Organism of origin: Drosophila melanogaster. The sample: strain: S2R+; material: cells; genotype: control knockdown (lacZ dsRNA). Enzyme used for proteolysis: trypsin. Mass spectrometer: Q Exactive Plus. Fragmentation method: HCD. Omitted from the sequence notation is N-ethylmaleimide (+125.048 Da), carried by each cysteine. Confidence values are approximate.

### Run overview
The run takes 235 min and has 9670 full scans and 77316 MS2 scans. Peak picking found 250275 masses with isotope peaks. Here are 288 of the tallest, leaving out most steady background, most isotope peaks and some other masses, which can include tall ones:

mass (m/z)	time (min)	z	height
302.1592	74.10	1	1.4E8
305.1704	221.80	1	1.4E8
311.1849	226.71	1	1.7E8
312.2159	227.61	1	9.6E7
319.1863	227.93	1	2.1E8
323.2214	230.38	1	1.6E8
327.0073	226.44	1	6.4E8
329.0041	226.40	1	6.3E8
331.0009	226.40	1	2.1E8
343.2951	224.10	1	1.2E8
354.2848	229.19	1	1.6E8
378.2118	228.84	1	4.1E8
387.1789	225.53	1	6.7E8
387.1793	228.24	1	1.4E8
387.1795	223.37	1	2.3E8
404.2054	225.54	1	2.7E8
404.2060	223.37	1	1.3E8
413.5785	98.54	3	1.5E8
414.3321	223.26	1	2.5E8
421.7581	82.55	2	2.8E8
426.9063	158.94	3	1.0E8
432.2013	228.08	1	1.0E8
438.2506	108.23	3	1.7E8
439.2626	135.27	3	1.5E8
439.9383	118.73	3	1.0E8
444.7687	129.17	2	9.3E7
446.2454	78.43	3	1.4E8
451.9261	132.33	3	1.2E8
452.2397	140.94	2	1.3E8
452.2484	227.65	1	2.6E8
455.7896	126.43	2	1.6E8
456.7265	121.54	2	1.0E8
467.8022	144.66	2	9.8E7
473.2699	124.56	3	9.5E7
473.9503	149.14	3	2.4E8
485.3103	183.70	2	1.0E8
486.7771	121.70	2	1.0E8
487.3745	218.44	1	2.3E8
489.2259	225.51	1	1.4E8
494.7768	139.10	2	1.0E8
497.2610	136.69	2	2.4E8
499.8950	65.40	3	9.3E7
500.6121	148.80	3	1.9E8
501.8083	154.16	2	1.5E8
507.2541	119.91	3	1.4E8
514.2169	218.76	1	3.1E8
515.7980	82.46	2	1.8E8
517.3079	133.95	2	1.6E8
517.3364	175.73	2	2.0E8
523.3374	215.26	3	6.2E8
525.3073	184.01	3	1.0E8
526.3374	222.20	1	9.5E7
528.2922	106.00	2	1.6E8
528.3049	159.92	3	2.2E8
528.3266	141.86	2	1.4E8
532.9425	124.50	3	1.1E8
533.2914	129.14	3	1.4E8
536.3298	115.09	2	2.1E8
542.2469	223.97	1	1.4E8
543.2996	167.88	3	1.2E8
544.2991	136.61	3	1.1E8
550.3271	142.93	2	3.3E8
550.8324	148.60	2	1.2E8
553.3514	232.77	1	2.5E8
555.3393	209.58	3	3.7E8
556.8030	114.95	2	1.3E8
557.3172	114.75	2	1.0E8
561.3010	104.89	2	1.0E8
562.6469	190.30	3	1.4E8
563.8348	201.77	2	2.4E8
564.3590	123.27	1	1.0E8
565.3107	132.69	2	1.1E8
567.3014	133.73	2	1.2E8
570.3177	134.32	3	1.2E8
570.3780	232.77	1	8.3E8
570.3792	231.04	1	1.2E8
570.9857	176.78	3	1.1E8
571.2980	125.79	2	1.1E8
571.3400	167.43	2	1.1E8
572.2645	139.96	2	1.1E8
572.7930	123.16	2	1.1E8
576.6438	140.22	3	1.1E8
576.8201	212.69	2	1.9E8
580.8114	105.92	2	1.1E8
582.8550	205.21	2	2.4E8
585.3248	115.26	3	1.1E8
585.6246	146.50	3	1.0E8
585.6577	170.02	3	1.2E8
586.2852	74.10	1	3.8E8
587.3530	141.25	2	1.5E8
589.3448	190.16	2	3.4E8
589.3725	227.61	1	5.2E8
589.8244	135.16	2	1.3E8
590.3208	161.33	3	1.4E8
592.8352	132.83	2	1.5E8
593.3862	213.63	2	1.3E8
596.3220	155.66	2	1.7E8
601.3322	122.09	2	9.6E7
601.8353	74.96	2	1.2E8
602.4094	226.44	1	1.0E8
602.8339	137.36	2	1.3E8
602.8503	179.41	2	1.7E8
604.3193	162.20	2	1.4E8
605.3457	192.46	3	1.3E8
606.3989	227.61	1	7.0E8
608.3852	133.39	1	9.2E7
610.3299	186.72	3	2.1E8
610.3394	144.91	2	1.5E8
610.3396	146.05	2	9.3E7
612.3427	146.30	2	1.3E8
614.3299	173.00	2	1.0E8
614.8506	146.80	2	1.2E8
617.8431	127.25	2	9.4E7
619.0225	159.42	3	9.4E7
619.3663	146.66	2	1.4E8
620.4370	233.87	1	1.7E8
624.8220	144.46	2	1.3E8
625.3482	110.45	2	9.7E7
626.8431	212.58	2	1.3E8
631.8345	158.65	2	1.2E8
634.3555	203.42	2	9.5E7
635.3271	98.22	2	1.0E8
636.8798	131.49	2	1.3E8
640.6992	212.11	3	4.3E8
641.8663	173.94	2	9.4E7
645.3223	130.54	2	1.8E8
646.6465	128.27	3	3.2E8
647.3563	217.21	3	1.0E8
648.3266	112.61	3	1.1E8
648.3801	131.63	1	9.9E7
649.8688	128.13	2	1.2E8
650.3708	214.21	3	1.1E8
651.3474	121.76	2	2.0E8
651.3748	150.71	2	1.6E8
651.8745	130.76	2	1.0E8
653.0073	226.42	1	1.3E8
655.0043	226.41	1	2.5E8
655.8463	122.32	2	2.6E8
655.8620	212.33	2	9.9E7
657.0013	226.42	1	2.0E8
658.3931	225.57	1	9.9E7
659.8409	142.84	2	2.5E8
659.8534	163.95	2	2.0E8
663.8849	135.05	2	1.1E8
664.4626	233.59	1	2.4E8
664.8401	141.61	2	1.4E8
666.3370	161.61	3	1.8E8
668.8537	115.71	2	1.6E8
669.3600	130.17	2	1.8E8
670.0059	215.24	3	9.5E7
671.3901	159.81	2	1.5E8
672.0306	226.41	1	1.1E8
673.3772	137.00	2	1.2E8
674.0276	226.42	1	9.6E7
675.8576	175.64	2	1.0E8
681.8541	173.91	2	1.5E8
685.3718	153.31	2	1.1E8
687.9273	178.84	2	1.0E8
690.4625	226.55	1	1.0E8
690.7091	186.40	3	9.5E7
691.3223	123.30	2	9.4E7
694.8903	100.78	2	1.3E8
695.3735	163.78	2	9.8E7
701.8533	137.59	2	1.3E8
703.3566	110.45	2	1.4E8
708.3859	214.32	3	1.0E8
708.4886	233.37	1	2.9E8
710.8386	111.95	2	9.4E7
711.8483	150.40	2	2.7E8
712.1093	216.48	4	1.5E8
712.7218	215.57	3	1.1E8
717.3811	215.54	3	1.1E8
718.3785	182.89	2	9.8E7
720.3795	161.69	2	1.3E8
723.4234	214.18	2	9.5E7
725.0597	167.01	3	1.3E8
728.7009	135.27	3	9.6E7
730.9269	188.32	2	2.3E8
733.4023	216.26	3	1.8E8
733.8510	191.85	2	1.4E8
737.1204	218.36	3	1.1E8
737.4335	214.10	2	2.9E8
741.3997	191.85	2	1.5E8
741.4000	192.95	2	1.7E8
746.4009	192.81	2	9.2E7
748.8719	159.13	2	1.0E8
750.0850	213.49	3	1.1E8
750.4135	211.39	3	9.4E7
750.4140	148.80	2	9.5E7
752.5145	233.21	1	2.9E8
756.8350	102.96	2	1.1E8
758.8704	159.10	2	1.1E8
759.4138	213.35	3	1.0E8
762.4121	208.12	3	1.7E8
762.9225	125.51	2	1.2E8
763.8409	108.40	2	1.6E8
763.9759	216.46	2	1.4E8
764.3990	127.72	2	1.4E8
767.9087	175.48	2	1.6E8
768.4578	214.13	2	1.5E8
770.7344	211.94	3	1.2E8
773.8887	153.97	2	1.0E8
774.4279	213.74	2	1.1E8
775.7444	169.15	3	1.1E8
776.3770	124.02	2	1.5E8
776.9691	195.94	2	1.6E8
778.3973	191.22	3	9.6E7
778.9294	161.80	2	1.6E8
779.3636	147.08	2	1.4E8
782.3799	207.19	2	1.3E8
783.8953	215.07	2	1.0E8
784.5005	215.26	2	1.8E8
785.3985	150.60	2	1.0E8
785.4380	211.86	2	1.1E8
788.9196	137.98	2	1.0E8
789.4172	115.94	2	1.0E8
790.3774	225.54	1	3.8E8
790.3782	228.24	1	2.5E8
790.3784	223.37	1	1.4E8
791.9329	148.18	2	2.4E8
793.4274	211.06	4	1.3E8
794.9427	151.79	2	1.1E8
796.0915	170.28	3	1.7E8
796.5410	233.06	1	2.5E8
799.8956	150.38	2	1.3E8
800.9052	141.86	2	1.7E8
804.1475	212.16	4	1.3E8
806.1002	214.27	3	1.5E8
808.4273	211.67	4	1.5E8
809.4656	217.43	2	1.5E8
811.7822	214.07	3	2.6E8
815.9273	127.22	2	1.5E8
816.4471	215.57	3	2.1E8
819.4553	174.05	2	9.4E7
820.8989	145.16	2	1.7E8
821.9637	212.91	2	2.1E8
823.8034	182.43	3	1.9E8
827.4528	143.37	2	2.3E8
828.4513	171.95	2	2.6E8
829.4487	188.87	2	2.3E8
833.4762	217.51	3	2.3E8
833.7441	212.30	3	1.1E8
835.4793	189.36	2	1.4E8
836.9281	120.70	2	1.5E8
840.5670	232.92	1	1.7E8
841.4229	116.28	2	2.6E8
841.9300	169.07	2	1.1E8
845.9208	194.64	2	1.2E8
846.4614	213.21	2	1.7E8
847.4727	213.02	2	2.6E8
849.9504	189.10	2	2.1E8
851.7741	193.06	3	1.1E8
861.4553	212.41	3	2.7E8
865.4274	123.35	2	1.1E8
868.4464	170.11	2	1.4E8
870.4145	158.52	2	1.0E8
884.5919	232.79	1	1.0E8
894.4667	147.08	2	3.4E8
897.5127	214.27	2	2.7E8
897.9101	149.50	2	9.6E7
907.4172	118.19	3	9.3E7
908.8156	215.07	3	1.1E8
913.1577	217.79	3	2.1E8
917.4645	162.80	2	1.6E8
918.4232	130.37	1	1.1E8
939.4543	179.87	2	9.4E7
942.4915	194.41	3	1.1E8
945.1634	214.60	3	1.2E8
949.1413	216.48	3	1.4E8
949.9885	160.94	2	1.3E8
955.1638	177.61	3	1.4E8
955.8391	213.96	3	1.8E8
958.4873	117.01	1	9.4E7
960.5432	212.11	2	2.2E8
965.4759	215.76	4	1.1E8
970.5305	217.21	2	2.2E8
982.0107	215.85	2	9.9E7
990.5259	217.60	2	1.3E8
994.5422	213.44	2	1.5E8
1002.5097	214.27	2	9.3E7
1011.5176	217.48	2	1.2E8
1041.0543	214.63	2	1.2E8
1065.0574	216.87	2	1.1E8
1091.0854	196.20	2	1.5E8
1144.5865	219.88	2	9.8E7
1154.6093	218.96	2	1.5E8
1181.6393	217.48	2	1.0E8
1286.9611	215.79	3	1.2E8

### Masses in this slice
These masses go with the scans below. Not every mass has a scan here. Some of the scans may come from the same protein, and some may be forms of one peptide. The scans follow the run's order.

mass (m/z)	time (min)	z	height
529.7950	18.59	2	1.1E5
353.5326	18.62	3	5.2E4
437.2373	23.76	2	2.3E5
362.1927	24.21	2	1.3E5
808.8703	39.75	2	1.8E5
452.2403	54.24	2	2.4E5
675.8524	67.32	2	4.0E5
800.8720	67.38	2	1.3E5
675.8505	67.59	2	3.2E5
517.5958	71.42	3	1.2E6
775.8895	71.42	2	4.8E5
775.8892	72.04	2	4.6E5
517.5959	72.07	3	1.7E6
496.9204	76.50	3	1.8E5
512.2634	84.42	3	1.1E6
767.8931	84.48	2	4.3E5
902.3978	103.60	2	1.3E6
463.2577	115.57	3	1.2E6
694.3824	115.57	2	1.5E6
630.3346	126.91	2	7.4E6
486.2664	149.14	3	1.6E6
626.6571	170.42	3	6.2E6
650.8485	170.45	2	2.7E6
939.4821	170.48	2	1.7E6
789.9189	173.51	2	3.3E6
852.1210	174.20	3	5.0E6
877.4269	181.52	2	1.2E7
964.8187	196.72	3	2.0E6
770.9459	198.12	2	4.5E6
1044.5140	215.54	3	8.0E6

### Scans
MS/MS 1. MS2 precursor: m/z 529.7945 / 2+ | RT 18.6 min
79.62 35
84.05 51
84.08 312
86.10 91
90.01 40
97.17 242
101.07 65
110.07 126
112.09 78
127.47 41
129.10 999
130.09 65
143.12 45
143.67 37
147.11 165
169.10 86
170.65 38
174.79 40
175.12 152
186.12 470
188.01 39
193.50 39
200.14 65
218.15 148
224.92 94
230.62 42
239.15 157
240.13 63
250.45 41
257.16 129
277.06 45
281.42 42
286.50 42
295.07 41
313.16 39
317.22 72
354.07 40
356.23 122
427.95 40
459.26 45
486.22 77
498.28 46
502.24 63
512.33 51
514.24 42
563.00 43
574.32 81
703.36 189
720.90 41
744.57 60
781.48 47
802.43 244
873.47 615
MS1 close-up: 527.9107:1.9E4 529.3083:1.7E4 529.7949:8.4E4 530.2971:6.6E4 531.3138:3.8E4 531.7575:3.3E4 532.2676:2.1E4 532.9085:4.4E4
ID: GKAVEQEVAK [confident]
Fragment assignments: 147.11: y1; 218.15: y2; 317.22: y3; 574.32: y5; 703.36: y6; 802.43: y7; 873.47: y8; 186.12: b2; 257.16: b3; 356.23: b4; 129.10: y1-H2O; 130.09: y1-NH3; 200.14: y2-H2O; 169.10: b2-NH3; 239.15: b3-H2O; 240.13: b3-NH3; 486.22: internal VEQE; 84.05: Imm-E-H2O; 84.08: Imm-K-NH3; 101.07: Imm-Q

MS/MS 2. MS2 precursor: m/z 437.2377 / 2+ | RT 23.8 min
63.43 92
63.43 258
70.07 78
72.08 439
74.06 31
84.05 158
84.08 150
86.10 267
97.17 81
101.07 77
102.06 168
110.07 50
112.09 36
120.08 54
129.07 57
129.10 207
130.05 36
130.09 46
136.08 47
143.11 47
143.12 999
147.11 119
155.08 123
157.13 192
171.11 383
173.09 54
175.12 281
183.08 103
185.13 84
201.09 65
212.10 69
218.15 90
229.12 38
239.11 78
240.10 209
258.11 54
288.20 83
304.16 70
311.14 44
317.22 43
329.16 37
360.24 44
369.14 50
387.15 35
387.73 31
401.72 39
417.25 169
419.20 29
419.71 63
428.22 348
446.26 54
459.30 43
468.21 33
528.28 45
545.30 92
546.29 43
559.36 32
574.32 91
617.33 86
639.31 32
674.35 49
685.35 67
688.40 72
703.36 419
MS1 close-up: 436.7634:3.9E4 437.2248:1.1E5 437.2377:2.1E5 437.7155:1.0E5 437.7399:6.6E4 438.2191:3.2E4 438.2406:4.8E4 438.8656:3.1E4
Relative to scan 1, the neutral mass is about 185.11 Da lighter. Recurring here: scan 1's y1, y2, y3, y5 and y6. Moved by the same mass: scan 1's b4 to 171.11 (b2 here).
ID: AVEQEVAK [confident]
Fragment assignments: 147.11: y1; 218.15: y2; 317.22: y3; 446.26: y4; 574.32: y5; 703.36: y6; 401.72: y7++; 171.11: b2; 129.10: y1-H2O; 130.09: y1-NH3; 685.35: y6-H2O; 143.12: a2; 229.12: internal VE; 240.10: internal EQ-H2O; 258.11: internal EQ; 369.14: internal EQE-H2O; 387.15: internal EQE; 72.08: Imm-V; 84.05: Imm-E-H2O; 84.08: Imm-K-NH3; 101.07: Imm-Q; 102.06: Imm-E

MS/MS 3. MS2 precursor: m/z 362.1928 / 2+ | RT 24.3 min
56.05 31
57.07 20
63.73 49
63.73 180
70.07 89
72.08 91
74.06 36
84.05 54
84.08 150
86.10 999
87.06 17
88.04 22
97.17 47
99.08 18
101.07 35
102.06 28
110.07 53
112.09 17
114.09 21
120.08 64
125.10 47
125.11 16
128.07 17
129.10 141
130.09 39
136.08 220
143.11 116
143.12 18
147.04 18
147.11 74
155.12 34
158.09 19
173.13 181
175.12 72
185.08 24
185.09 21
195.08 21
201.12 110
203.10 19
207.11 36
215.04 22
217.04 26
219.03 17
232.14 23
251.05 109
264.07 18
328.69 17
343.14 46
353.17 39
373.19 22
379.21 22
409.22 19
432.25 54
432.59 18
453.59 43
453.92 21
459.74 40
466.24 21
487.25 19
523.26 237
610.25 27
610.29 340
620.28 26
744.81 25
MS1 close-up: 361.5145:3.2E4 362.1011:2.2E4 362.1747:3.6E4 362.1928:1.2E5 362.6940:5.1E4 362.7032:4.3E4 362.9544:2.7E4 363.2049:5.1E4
ID: LSGGYAR [likely]
Fragment assignments: 175.12: y1; 409.22: y3; 466.24: y4; 523.26: y5; 610.29: y6; 201.12: b2; 158.09: y1-NH3; 173.13: a2; 86.10: Imm-L/I; 112.09: Imm-R-NH3; 136.08: Imm-Y

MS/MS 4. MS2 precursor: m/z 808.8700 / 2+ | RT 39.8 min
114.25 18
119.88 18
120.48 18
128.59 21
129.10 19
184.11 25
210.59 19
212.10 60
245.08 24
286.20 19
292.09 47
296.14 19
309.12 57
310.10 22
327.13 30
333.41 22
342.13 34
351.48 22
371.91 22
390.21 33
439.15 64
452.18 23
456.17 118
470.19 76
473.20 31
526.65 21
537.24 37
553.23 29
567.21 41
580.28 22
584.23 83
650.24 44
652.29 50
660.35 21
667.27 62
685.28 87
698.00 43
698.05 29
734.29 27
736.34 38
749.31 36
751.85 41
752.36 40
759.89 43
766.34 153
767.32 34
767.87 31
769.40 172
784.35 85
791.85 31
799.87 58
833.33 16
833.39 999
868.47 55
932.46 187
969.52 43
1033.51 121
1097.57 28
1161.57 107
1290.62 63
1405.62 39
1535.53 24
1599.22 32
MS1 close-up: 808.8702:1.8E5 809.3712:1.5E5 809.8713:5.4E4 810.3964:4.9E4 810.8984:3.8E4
ID: NPDEQTVPAQM[Oxidation]SQR [confident]
Fragment assignments: 390.21: y3; 537.24: y4; 736.34: y6; 833.39: y7; 932.46: y8; 1033.51: y9; 1161.57: y10; 1290.62: y11; 1405.62: y12; 751.85: y13++; 212.10: b2; 327.13: b3; 456.17: b4; 584.23: b5; 685.28: b6; 784.35: b7; 769.40: y7-CH4SO; 868.47: y8-CH4SO; 969.52: y9-CH4SO; 1097.57: y10-CH4SO; 309.12: b3-H2O; 310.10: b3-NH3; 439.15: b4-NH3; 567.21: b5-NH3; 667.27: b6-H2O; 766.34: b7-H2O; 767.32: b7-NH3; 184.11: a2; 799.87: parent-H2O++; 245.08: internal DE; 342.13: internal PDE; 470.19: internal PDEQ

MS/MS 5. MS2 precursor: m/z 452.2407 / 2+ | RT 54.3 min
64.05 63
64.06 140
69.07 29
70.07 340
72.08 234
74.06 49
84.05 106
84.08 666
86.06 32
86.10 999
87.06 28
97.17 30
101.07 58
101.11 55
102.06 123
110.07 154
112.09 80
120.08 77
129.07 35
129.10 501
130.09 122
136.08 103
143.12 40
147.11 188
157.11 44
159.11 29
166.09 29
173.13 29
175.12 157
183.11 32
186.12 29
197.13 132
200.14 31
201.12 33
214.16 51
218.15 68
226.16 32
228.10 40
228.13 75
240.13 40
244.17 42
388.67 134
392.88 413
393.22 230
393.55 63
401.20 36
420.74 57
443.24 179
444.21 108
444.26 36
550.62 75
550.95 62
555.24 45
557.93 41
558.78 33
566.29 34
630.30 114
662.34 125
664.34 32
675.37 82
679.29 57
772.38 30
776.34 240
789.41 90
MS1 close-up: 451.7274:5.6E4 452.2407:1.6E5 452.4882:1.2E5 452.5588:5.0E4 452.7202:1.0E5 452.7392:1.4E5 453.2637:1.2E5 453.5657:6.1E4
ID: QLSEDLAK [probable]
Fragment assignments: 147.11: y1; 218.15: y2; 662.34: y6; 129.10: y1-H2O; 130.09: y1-NH3; 200.14: y2-H2O; 201.12: y2-NH3; 555.24: b5-H2O; 101.07: a1; 214.16: a2; 443.24: parent-H2O++; 84.05: Imm-E-H2O; 84.08: Imm-K-NH3; 86.10: Imm-L/I; 101.11: Imm-K; 102.06: Imm-E

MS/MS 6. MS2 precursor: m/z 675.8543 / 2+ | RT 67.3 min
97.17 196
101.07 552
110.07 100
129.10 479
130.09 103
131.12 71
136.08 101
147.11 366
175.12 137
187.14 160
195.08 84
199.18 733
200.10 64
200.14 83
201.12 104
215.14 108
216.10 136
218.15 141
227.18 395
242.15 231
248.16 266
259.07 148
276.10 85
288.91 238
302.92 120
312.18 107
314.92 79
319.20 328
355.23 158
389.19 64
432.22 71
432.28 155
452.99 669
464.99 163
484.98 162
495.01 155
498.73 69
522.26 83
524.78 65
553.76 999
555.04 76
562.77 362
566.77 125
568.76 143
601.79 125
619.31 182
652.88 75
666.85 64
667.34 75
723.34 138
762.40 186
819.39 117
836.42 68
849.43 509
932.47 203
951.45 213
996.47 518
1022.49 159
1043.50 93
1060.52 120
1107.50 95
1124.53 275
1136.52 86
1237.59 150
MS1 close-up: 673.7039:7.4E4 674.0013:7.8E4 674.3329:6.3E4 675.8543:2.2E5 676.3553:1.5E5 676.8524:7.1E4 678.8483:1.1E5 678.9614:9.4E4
ID: ILQM[Oxidation]SSNELATK [probable]
Fragment assignments: 147.11: y1; 248.16: y2; 319.20: y3; 432.28: y4; 762.40: y7; 849.43: y8; 996.47: y9; 498.73: y9++; 1124.53: y10; 562.77: y10++; 619.31: y11++; 227.18: b2; 355.23: b3; 129.10: y1-H2O; 130.09: y1-NH3; 932.47: y9-CH4SO; 1060.52: y10-CH4SO; 1107.50: y10-NH3; 553.76: y10-H2O++; 199.18: a2; 666.85: parent-H2O++; 667.34: parent-NH3++; 242.15: internal LQ; 276.10: internal QM[Oxidation]; 389.19: internal LQM[Oxidation]; 101.07: Imm-Q

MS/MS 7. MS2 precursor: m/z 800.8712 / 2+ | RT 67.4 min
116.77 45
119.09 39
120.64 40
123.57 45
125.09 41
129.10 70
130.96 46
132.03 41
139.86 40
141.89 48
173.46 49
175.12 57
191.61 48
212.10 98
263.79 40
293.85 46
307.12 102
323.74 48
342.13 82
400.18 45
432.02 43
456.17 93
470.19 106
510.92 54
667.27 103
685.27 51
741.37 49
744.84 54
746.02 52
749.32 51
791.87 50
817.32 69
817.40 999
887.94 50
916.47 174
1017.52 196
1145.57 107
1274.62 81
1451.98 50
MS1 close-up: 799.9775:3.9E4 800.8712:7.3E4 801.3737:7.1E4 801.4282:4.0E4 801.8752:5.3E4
Relative to scan 4, the neutral mass is about 16.00 Da lighter. Recurring here: that scan's b2, b4 and b6. Shifted by that mass: that scan's y7 to 817.40, y8 to 916.47, y9 to 1017.52, y10 to 1145.57, y11 to 1274.62.
ID: NPDEQTVPAQMSQR [confident]
Fragment assignments: 175.12: y1; 817.40: y7; 916.47: y8; 1017.52: y9; 1145.57: y10; 1274.62: y11; 212.10: b2; 456.17: b4; 685.27: b6; 667.27: b6-H2O; 791.87: parent-H2O++; 342.13: internal PDE; 470.19: internal PDEQ

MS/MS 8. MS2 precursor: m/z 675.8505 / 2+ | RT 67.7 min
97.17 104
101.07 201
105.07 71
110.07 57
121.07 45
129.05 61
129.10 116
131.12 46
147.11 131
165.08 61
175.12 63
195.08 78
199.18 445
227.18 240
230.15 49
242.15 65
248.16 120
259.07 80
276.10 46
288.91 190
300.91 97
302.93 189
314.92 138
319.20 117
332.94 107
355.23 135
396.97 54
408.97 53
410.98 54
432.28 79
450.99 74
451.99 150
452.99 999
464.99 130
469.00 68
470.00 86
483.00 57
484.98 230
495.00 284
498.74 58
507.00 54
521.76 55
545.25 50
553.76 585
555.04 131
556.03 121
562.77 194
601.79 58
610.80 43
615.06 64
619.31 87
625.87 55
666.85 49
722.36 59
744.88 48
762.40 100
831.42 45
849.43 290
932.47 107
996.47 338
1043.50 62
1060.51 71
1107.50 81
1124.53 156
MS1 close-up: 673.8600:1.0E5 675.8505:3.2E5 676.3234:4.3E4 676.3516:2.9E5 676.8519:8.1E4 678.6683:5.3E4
Same precursor as scan 6 and at about the same time. Recurring here: scan 6's y4, y7, y8, y9, y9++, y10, y10++ and y11++.
ID: ILQM[Oxidation]SSNELATK [confident]
Fragment assignments: 147.11: y1; 248.16: y2; 319.20: y3; 432.28: y4; 762.40: y7; 849.43: y8; 996.47: y9; 498.74: y9++; 1124.53: y10; 562.77: y10++; 619.31: y11++; 227.18: b2; 355.23: b3; 129.10: y1-H2O; 230.15: y2-H2O; 831.42: y8-H2O; 932.47: y9-CH4SO; 1107.50: y10-NH3; 553.76: y10-H2O++; 610.80: y11-NH3++; 199.18: a2; 666.85: parent-H2O++; 242.15: internal LQ; 276.10: internal QM[Oxidation]; 101.07: Imm-Q

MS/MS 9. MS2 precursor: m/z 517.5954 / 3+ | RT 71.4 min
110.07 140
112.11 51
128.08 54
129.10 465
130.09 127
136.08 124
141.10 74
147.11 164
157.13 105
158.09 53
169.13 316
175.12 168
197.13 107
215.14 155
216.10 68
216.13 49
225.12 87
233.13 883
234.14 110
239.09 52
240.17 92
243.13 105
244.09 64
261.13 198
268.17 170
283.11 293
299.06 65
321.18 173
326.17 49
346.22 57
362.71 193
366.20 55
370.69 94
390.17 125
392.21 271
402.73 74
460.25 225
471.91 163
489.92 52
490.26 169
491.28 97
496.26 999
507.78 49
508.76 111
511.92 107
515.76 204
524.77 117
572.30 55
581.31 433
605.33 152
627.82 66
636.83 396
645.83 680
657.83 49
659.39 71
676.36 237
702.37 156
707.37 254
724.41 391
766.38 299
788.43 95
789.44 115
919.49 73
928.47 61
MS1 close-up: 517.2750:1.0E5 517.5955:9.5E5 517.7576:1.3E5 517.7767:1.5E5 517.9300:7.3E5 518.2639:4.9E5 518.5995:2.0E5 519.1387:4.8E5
ID: M[Oxidation]IELEDKANVASSK [confident]
Fragment assignments: 147.11: y1; 234.14: y2; 321.18: y3; 392.21: y4; 491.28: y5; 605.33: y6; 676.36: y7; 402.73: y8++; 919.49: y9; 460.25: y9++; 524.77: y10++; 581.31: y11++; 645.83: y12++; 702.37: y13++; 261.13: b2; 390.17: b3; 129.10: y1-H2O; 130.09: y1-NH3; 216.13: y2-H2O; 515.76: y10-H2O++; 572.30: y11-H2O++; 636.83: y12-H2O++; 197.13: b2-CH4SO; 326.17: b3-CH4SO; 233.13: a2; 496.26: parent-CH4SO+++; 511.92: parent-NH3+++; 215.14: internal IE-CO; 225.12: internal IE-H2O; 243.13: internal IE

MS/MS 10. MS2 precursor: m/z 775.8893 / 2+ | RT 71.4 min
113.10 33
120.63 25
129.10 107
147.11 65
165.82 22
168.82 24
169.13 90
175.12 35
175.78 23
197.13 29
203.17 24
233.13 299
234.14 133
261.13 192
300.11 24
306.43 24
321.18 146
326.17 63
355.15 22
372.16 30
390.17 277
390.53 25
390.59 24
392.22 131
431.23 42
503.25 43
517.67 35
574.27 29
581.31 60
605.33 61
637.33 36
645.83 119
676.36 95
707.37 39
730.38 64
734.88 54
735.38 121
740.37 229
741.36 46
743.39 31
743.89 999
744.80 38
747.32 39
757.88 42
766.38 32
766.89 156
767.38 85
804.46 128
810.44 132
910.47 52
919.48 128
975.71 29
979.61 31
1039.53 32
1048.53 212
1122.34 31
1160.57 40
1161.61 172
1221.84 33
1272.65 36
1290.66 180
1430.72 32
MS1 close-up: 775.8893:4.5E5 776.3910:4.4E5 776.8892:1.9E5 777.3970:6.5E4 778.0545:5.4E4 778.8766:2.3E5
Same neutral mass as scan 9, at another charge and at about the same time. Recurring here: that scan's y2, y3, y4, y6, y7, y9, y11++ and y12++.
ID: M[Oxidation]IELEDKANVASSK [confident]
Fragment assignments: 147.11: y1; 234.14: y2; 321.18: y3; 392.22: y4; 605.33: y6; 676.36: y7; 804.46: y8; 919.48: y9; 1048.53: y10; 1161.61: y11; 581.31: y11++; 1290.66: y12; 645.83: y12++; 261.13: b2; 390.17: b3; 503.25: b4; 747.32: b6; 129.10: y1-H2O; 1272.65: y12-H2O; 197.13: b2-CH4SO; 326.17: b3-CH4SO; 233.13: a2; 743.89: parent-CH4SO++; 766.89: parent-H2O++; 767.38: parent-NH3++

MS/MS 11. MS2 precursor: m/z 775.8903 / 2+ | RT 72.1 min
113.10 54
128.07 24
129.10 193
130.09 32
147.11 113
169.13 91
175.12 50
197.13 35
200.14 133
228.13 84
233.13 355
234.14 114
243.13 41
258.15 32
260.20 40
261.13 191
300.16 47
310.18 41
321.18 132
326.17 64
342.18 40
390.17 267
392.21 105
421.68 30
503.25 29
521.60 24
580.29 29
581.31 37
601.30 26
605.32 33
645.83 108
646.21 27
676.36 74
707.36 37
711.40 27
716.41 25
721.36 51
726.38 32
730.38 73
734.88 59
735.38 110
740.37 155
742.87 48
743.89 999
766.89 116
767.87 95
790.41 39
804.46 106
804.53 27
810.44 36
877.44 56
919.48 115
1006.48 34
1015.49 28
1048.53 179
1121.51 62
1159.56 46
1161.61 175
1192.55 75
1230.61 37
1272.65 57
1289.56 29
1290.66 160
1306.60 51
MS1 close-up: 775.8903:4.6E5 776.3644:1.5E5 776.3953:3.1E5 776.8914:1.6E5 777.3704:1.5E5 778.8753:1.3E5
Same neutral mass as scan 9, at another charge. Shared peaks include scan 9's y2, y3, y4, y6, y7, y9, y11++ and y12++.
ID: M[Oxidation]IELEDKANVASSK [confident]
Fragment assignments: 147.11: y1; 234.14: y2; 321.18: y3; 392.21: y4; 605.32: y6; 676.36: y7; 804.46: y8; 919.48: y9; 1048.53: y10; 1161.61: y11; 581.31: y11++; 1290.66: y12; 645.83: y12++; 261.13: b2; 390.17: b3; 503.25: b4; 1159.56: b10; 580.29: b10++; 1230.61: b11; 129.10: y1-H2O; 130.09: y1-NH3; 1272.65: y12-H2O; 197.13: b2-CH4SO; 326.17: b3-CH4SO; 233.13: a2; 743.89: parent-CH4SO++; 766.89: parent-H2O++; 200.14: internal KA; 243.13: internal IE; 258.15: internal VAS

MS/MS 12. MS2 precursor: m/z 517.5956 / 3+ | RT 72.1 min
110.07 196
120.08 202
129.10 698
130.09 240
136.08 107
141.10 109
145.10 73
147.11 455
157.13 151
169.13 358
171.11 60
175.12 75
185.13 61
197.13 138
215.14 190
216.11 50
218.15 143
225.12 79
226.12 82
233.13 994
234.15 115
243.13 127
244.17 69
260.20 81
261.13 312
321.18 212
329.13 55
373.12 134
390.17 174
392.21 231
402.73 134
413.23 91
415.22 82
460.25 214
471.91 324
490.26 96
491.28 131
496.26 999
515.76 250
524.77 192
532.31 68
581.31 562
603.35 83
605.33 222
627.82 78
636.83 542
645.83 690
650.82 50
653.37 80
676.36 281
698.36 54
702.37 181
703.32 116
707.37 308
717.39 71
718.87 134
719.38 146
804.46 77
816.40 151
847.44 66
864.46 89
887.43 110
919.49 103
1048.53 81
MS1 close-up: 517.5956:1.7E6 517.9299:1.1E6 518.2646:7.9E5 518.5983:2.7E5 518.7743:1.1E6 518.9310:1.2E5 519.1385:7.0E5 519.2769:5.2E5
Same precursor as scan 9. The peaks in common include that scan's y7, y8++, y9, y9++, y10++, y11++, y12++ and y13++.
ID: M[Oxidation]IELEDKANVASSK [confident]
Fragment assignments: 147.11: y1; 234.15: y2; 321.18: y3; 392.21: y4; 491.28: y5; 605.33: y6; 676.36: y7; 804.46: y8; 402.73: y8++; 919.49: y9; 460.25: y9++; 1048.53: y10; 524.77: y10++; 581.31: y11++; 645.83: y12++; 702.37: y13++; 261.13: b2; 390.17: b3; 129.10: y1-H2O; 130.09: y1-NH3; 515.76: y10-H2O++; 636.83: y12-H2O++; 197.13: b2-CH4SO; 233.13: a2; 496.26: parent-CH4SO+++; 171.11: internal VA; 215.14: internal IE-CO; 225.12: internal IE-H2O; 243.13: internal IE

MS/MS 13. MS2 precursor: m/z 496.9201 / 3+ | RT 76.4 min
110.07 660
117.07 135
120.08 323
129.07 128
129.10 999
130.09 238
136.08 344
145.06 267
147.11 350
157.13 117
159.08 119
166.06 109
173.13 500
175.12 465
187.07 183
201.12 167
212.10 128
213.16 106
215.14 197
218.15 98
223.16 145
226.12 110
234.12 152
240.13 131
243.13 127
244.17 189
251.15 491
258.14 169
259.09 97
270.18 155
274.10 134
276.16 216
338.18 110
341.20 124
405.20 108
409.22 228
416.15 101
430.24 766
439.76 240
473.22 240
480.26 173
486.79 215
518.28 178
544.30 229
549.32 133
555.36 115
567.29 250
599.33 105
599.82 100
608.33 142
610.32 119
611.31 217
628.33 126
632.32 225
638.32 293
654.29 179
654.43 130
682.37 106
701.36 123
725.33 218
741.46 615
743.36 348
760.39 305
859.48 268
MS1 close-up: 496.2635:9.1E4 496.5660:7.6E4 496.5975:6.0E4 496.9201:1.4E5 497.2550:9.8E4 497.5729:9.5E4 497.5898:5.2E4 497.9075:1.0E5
ID: SGEQDLPNVVM[Oxidation]KR [confident]
Fragment assignments: 175.12: y1; 549.32: y4; 859.48: y7; 430.24: y7++; 486.79: y8++; 544.30: y9++; 608.33: y10++; 701.36: y12++; 145.06: b2; 274.10: b3; 599.33: y10-H2O++; 599.82: y10-NH3++; 117.07: a2

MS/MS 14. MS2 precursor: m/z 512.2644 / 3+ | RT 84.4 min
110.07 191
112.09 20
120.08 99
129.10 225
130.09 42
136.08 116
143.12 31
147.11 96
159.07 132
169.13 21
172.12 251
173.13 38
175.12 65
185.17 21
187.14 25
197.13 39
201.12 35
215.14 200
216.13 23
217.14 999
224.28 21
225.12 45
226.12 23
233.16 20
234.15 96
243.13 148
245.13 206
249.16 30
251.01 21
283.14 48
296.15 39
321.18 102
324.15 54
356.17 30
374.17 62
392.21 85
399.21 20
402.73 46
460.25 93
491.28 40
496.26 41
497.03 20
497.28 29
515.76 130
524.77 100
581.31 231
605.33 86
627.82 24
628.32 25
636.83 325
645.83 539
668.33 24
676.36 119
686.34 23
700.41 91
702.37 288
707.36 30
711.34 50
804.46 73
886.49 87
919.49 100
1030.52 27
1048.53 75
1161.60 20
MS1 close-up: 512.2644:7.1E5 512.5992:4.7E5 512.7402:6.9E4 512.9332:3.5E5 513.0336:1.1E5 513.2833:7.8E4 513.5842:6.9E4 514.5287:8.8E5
Against scan 10, the neutral mass is about 15.99 Da lighter. The peaks in common include that scan's y6, y7, y8, y9, y10, y11, y11++ and y12++. Shifted by that mass: scan 10's b2 to 245.13, b3 to 374.17.
ID: MIELEDKANVASSK [confident]
Fragment assignments: 147.11: y1; 234.15: y2; 321.18: y3; 392.21: y4; 491.28: y5; 605.33: y6; 676.36: y7; 804.46: y8; 402.73: y8++; 919.49: y9; 460.25: y9++; 1048.53: y10; 524.77: y10++; 1161.60: y11; 581.31: y11++; 645.83: y12++; 702.37: y13++; 245.13: b2; 374.17: b3; 129.10: y1-H2O; 130.09: y1-NH3; 216.13: y2-H2O; 1030.52: y10-H2O; 515.76: y10-H2O++; 636.83: y12-H2O++; 217.14: a2; 215.14: internal IE-CO; 225.12: internal IE-H2O; 243.13: internal IE

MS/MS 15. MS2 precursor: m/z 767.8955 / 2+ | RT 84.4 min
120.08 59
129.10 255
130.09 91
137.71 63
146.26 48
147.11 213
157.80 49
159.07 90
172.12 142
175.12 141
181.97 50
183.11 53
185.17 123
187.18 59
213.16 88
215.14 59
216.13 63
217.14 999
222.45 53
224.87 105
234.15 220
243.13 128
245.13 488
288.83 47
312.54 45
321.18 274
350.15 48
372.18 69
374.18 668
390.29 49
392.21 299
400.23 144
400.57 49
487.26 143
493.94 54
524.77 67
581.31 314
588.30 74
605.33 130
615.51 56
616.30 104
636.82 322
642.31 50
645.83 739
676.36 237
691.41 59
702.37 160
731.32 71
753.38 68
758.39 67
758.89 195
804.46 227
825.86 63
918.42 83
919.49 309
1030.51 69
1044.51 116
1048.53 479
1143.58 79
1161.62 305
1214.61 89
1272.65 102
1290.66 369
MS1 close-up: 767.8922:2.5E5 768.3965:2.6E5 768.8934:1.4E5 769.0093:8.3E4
Same neutral mass as scan 14, at another charge and at about the same time. The peaks in common include that scan's y8, y9, y10, y10++, y11, y11++, y12++ and y13++.
ID: MIELEDKANVASSK [confident]
Fragment assignments: 147.11: y1; 234.15: y2; 321.18: y3; 392.21: y4; 605.33: y6; 676.36: y7; 804.46: y8; 919.49: y9; 1048.53: y10; 524.77: y10++; 1161.62: y11; 581.31: y11++; 1290.66: y12; 645.83: y12++; 702.37: y13++; 245.13: b2; 374.18: b3; 487.26: b4; 616.30: b5; 731.32: b6; 1044.51: b9; 1143.58: b10; 1214.61: b11; 129.10: y1-H2O; 130.09: y1-NH3; 216.13: y2-H2O; 588.30: y6-NH3; 1030.51: y10-H2O; 1272.65: y12-H2O; 636.82: y12-H2O++; 217.14: a2; 758.89: parent-H2O++; 215.14: internal IE-CO; 243.13: internal IE; 372.18: internal ELE

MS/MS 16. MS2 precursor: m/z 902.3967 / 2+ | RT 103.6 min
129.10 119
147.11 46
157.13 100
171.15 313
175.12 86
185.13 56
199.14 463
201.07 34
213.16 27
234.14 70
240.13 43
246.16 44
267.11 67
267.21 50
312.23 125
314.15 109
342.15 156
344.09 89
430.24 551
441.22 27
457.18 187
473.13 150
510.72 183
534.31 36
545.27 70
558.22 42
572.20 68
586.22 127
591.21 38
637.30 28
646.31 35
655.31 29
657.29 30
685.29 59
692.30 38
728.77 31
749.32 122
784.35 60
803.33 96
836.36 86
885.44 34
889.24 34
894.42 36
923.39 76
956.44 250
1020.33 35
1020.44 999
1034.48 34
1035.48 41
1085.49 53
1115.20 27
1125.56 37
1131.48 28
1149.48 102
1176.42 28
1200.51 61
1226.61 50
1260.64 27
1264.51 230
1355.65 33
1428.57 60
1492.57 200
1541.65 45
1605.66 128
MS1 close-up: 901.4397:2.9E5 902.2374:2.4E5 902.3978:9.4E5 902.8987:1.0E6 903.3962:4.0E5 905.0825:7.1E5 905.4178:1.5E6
ID: VVLCDEPSSGM[Oxidation]DPSAR [confident]
Fragment assignments: 175.12: y1; 246.16: y2; 430.24: y4; 545.27: y5; 692.30: y6; 749.32: y7; 836.36: y8; 923.39: y9; 1020.44: y10; 510.72: y10++; 1149.48: y11; 1264.51: y12; 1492.57: y13; 1605.66: y14; 803.33: y14++; 199.14: b2; 312.23: b3; 655.31: b5; 784.35: b6; 956.44: y10-CH4SO; 1085.49: y11-CH4SO; 1131.48: y11-H2O; 1200.51: y12-CH4SO; 1428.57: y13-CH4SO; 1541.65: y14-CH4SO; 637.30: b5-H2O; 171.15: a2; 213.16: internal VL; 314.15: internal LC-CO; 342.15: internal LC; 344.09: internal CD; 441.22: internal VLC; 457.18: internal LCD; 473.13: internal CDE; 586.22: internal LCDE; 591.21: internal PSSGM[Oxidation]D

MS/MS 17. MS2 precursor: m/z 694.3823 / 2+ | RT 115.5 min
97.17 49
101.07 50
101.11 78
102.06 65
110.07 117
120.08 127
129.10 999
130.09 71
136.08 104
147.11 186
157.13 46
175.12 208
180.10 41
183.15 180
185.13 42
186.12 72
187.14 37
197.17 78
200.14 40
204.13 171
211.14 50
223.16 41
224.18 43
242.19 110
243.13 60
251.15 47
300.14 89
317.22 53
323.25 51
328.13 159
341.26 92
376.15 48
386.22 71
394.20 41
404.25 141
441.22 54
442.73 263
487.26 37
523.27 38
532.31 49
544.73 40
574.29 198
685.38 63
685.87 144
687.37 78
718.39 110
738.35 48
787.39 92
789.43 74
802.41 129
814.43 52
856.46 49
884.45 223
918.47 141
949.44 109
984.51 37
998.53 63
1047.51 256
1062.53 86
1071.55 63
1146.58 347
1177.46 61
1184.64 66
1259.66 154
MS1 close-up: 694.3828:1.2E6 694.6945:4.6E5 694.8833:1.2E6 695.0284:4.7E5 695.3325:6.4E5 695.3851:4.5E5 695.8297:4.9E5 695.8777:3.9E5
ID: KLVEEAWQSLGK [confident]
Fragment assignments: 147.11: y1; 204.13: y2; 317.22: y3; 404.25: y4; 532.31: y5; 718.39: y6; 789.43: y7; 918.47: y8; 1047.51: y9; 1146.58: y10; 1259.66: y11; 242.19: b2; 341.26: b3; 856.46: b7; 984.51: b8; 1071.55: b9; 1184.64: b10; 129.10: y1-H2O; 130.09: y1-NH3; 186.12: y2-H2O; 386.22: y7-H2O++; 224.18: b2-H2O; 323.25: b3-H2O; 101.11: a1; 685.38: parent-H2O++; 685.87: parent-NH3++; 101.07: Imm-Q; 102.06: Imm-E

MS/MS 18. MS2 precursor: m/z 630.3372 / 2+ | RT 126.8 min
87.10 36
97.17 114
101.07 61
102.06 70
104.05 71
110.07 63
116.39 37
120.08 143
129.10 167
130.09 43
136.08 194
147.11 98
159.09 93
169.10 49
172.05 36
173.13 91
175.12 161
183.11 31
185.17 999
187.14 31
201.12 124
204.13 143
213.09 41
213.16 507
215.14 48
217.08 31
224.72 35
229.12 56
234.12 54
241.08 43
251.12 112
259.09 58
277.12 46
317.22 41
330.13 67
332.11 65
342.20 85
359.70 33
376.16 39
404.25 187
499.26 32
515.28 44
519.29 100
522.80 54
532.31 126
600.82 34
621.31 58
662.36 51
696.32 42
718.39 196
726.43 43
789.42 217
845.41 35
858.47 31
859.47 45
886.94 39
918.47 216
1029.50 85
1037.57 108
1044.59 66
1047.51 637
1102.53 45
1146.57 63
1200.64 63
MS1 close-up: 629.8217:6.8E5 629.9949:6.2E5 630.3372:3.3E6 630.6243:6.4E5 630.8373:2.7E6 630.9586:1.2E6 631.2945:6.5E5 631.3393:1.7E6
Compared with scan 17, the neutral mass is about 128.09 Da lighter. Recurring here: scan 17's y3, y4, y5, y6, y7, y8, y9 and y10. Shifted by that mass: scan 17's b3 to 213.16 (b2 here).
ID: LVEEAWQSLGK [confident]
Fragment assignments: 147.11: y1; 204.13: y2; 317.22: y3; 404.25: y4; 532.31: y5; 718.39: y6; 359.70: y6++; 789.42: y7; 918.47: y8; 1047.51: y9; 1146.57: y10; 213.16: b2; 342.20: b3; 129.10: y1-H2O; 130.09: y1-NH3; 515.28: y5-NH3; 1029.50: y9-H2O; 185.17: a2; 173.13: internal SL-CO; 183.11: internal SL-H2O; 201.12: internal SL; 229.12: internal VE; 241.08: internal EE-H2O; 259.09: internal EE; 330.13: internal EEA; 101.07: Imm-Q; 102.06: Imm-E; 159.09: Imm-W

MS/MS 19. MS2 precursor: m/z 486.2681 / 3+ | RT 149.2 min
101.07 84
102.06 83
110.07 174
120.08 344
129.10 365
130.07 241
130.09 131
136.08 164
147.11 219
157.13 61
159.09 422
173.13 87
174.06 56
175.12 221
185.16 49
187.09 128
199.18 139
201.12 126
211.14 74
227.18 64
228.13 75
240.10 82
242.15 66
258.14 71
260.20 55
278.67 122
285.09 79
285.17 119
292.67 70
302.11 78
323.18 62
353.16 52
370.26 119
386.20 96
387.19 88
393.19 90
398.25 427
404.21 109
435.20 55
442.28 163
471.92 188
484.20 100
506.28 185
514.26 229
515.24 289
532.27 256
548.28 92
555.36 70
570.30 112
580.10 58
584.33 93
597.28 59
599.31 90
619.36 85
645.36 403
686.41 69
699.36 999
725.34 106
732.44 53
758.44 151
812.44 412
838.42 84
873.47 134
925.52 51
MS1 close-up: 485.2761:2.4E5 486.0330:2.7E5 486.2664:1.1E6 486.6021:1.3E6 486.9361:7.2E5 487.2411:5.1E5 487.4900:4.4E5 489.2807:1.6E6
ID: RQLWDLLQQEK [confident]
Fragment assignments: 147.11: y1; 404.21: y3; 532.27: y4; 645.36: y5; 323.18: y5++; 758.44: y6; 873.47: y7; 285.17: b2; 398.25: b3; 584.33: b4; 292.67: b4++; 699.36: b5; 812.44: b6; 925.52: b7; 129.10: y1-H2O; 130.09: y1-NH3; 258.14: y2-H2O; 386.20: y3-H2O; 387.19: y3-NH3; 514.26: y4-H2O; 515.24: y4-NH3; 370.26: a3; 199.18: internal LL-CO; 227.18: internal LL; 242.15: internal QL; 302.11: internal WD; 101.07: Imm-Q; 102.06: Imm-E; 159.09: Imm-W

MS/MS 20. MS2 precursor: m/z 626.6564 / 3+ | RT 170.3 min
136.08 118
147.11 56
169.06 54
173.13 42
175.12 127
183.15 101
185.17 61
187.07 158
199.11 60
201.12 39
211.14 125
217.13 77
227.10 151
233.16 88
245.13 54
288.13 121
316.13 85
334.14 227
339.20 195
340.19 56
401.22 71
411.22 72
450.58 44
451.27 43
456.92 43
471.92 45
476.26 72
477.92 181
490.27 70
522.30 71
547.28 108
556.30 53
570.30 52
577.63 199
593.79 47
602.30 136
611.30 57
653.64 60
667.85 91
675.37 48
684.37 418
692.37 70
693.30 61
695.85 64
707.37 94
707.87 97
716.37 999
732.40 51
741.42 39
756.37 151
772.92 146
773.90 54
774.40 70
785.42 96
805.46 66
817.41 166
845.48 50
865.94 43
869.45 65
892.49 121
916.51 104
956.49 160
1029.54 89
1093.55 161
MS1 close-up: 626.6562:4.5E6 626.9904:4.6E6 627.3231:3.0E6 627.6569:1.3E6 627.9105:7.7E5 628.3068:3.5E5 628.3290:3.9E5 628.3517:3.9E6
ID: EGFLPLQHSLSM[Oxidation]AYLR [confident]
Fragment assignments: 175.12: y1; 451.27: y3; 522.30: y4; 756.37: y6; 869.45: y7; 956.49: y8; 1093.55: y9; 547.28: y9++; 611.30: y10++; 667.85: y11++; 716.37: y12++; 772.92: y13++; 187.07: b2; 334.14: b3; 785.42: b7; 692.37: y6-CH4SO; 805.46: y7-CH4SO; 892.49: y8-CH4SO; 602.30: y10-H2O++; 684.37: y12-CH4SO++; 707.37: y12-H2O++; 707.87: y12-NH3++; 169.06: b2-H2O; 316.13: b3-H2O; 173.13: internal SL-CO; 183.15: internal LP-CO; 201.12: internal SL; 211.14: internal LP; 339.20: internal PLQ; 476.26: internal PLQH; 136.08: Imm-Y

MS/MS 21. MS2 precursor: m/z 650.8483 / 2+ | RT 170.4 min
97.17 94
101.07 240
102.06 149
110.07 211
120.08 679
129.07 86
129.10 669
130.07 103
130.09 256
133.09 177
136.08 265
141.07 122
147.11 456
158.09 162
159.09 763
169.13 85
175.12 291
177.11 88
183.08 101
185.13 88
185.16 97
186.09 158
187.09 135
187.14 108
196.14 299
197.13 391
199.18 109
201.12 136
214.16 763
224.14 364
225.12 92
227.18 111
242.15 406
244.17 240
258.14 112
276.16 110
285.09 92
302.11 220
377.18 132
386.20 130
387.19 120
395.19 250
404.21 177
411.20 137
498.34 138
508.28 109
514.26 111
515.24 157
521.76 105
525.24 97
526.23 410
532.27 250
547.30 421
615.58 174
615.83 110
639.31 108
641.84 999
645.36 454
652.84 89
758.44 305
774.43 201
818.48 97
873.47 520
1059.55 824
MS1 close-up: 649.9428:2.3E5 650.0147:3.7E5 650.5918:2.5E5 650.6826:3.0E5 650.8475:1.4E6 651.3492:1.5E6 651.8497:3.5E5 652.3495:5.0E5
Compared with scan 19, this peptide measures about 156.10 Da lighter. The peaks in common include that scan's y1, y3, y4, y5, y6 and y7. Moved by the same mass: scan 19's b3 to 242.15 (b2 here).
ID: QLWDLLQQEK [confident]
Fragment assignments: 147.11: y1; 276.16: y2; 404.21: y3; 532.27: y4; 645.36: y5; 758.44: y6; 873.47: y7; 1059.55: y8; 242.15: b2; 129.10: y1-H2O; 130.09: y1-NH3; 258.14: y2-H2O; 386.20: y3-H2O; 387.19: y3-NH3; 514.26: y4-H2O; 515.24: y4-NH3; 521.76: y8-NH3++; 224.14: b2-H2O; 225.12: b2-NH3; 411.20: b3-NH3; 525.24: b4-H2O; 526.23: b4-NH3; 639.31: b5-NH3; 101.07: a1; 214.16: a2; 641.84: parent-H2O++; 199.18: internal LL-CO; 227.18: internal LL; 302.11: internal WD; 102.06: Imm-E; 159.09: Imm-W

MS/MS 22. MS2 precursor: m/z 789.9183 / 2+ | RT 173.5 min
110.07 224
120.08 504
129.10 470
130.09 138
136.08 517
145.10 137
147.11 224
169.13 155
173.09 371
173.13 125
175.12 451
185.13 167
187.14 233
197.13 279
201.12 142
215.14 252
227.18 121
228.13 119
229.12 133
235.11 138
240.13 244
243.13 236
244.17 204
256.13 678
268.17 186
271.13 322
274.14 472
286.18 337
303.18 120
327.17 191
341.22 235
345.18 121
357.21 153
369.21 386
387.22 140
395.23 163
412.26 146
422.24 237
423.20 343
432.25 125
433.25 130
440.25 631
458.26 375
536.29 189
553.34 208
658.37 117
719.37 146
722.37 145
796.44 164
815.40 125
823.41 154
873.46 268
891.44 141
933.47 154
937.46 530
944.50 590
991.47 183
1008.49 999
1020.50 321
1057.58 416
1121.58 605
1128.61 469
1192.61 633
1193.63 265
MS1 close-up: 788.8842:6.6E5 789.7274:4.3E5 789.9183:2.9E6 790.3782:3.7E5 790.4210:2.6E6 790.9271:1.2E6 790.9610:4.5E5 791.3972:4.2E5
ID: TATIAIANTWLTM[Oxidation]R [confident]
Fragment assignments: 175.12: y1; 423.20: y3; 536.29: y4; 722.37: y5; 823.41: y6; 937.46: y7; 1008.49: y8; 1121.58: y9; 1192.61: y10; 173.09: b2; 274.14: b3; 387.22: b4; 458.26: b5; 658.37: y5-CH4SO; 873.46: y7-CH4SO; 944.50: y8-CH4SO; 991.47: y8-NH3; 1057.58: y9-CH4SO; 1128.61: y10-CH4SO; 256.13: b3-H2O; 369.21: b4-H2O; 440.25: b5-H2O; 553.34: b6-H2O; 145.10: a2; 185.13: internal IA; 187.14: internal TI-CO; 197.13: internal TI-H2O; 215.14: internal TI; 268.17: internal ATI-H2O; 286.18: internal ATI; 357.21: internal ATIA

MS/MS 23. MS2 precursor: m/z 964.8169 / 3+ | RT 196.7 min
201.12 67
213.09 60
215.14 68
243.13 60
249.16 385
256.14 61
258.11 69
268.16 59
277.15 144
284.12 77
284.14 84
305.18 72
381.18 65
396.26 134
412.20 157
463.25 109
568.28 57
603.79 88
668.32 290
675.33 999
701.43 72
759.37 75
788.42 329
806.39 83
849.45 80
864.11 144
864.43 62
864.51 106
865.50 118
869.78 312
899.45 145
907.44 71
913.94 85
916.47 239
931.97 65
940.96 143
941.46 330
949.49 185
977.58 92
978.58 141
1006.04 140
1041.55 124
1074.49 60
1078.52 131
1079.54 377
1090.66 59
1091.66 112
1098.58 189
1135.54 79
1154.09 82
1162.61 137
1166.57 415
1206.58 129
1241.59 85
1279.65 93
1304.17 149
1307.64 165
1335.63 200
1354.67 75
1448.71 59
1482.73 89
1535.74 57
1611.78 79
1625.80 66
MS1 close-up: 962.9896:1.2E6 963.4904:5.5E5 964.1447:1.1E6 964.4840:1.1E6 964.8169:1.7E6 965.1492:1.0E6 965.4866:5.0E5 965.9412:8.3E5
ID: YIPGLKPECDIGAELSYQLPDSASAK isolated at M+2 [probable]
Fragment assignments: 305.18: y3; 463.25: y5; 675.33: y7; 788.42: y8; 916.47: y9; 1079.54: y10; 1166.57: y11; 1279.65: y12; 1307.64: y24++; 277.15: b2; 1241.59: b10; 1354.67: b11; 1482.73: b13; 1611.78: b14; 806.39: b14++; 201.12: y2-NH3; 899.45: y9-NH3; 249.16: a2; 213.09: internal PD; 215.14: internal EL-CO; 243.13: internal EL; 258.11: internal GAE; 268.16: internal IPG; 396.26: internal PGLK

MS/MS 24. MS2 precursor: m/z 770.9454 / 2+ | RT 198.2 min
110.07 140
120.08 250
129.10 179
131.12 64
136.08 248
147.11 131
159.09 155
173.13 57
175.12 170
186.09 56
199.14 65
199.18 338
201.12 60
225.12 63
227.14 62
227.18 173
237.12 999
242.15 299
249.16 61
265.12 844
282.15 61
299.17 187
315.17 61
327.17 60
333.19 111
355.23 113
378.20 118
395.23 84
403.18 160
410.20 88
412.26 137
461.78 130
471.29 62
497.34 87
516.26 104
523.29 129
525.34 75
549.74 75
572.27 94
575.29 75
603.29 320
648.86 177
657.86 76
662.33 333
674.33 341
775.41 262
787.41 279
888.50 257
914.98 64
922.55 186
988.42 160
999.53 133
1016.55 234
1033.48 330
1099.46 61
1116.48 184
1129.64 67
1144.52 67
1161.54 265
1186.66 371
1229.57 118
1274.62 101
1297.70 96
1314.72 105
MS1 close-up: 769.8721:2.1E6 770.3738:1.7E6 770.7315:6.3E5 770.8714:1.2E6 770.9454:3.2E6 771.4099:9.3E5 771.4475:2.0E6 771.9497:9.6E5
ID: LLQGLQLLSNQWK [confident]
Fragment assignments: 147.11: y1; 333.19: y2; 575.29: y4; 662.33: y5; 775.41: y6; 888.50: y7; 1016.55: y8; 1129.64: y9; 1186.66: y10; 1314.72: y11; 657.86: y11++; 227.18: b2; 355.23: b3; 412.26: b4; 525.34: b5; 129.10: y1-H2O; 999.53: y8-NH3; 1297.70: y11-NH3; 648.86: y11-H2O++; 395.23: b4-NH3; 199.18: a2; 497.34: a5; 299.17: internal LQG; 315.17: internal LSN; 159.09: Imm-W

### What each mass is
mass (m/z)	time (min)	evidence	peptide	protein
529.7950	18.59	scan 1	GKAVEQEVAK	Abca3
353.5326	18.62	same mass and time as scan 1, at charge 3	GKAVEQEVAK	Abca3
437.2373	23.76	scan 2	AVEQEVAK	Abca3
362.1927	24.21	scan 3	LSGGYAR (uncertain)	Abca3, if the peptide is right
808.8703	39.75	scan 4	NPDEQTVPAQM[Oxidation]SQR	Abca3
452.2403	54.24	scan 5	QLSEDLAK	Abca3
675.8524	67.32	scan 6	ILQM[Oxidation]SSNELATK	Abca3
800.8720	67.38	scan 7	NPDEQTVPAQMSQR	Abca3
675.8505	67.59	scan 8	ILQM[Oxidation]SSNELATK	Abca3
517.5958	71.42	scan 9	M[Oxidation]IELEDKANVASSK	Abca3
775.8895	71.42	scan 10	M[Oxidation]IELEDKANVASSK	Abca3
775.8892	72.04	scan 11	M[Oxidation]IELEDKANVASSK	Abca3
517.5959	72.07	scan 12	M[Oxidation]IELEDKANVASSK	Abca3
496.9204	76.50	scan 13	SGEQDLPNVVM[Oxidation]KR	Abca3
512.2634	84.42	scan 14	MIELEDKANVASSK	Abca3
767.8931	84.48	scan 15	MIELEDKANVASSK	Abca3
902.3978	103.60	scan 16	VVLCDEPSSGM[Oxidation]DPSAR	Abca3
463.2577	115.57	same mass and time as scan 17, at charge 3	KLVEEAWQSLGK	Abca3
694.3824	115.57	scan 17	KLVEEAWQSLGK	Abca3
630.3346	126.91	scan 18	LVEEAWQSLGK	Abca3
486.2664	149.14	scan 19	RQLWDLLQQEK	Abca3
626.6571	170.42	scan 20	EGFLPLQHSLSM[Oxidation]AYLR	Abca3
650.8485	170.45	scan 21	QLWDLLQQEK	Abca3
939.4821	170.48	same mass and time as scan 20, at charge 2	EGFLPLQHSLSM[Oxidation]AYLR	Abca3
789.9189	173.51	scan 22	TATIAIANTWLTM[Oxidation]R	Abca3
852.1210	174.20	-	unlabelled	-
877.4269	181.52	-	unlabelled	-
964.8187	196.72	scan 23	YIPGLKPECDIGAELSYQLPDSASAK isolated at M+2	Abca3
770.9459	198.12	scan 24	LLQGLQLLSNQWK	Abca3
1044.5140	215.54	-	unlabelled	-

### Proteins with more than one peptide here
- Scans 1, 2, 4, 5, 6, 7, 8, 9, 10, 11, 12, 13, 14, 15, 16, 17, 18, 19, 20, 21, 22, 23 and 24: 16 peptides of ATP binding cassette subfamily A member 3, isoform B (Abca3, Q9VRG4). These scans cover residues 116-127, 183-196, 223-238, 241-253, 642-651, 655-668, 689-715, 784-809, 887-899, 1356-1367, 1478-1485 and 1619-1632 of its 1714 residues. Scan 3 may belong here too.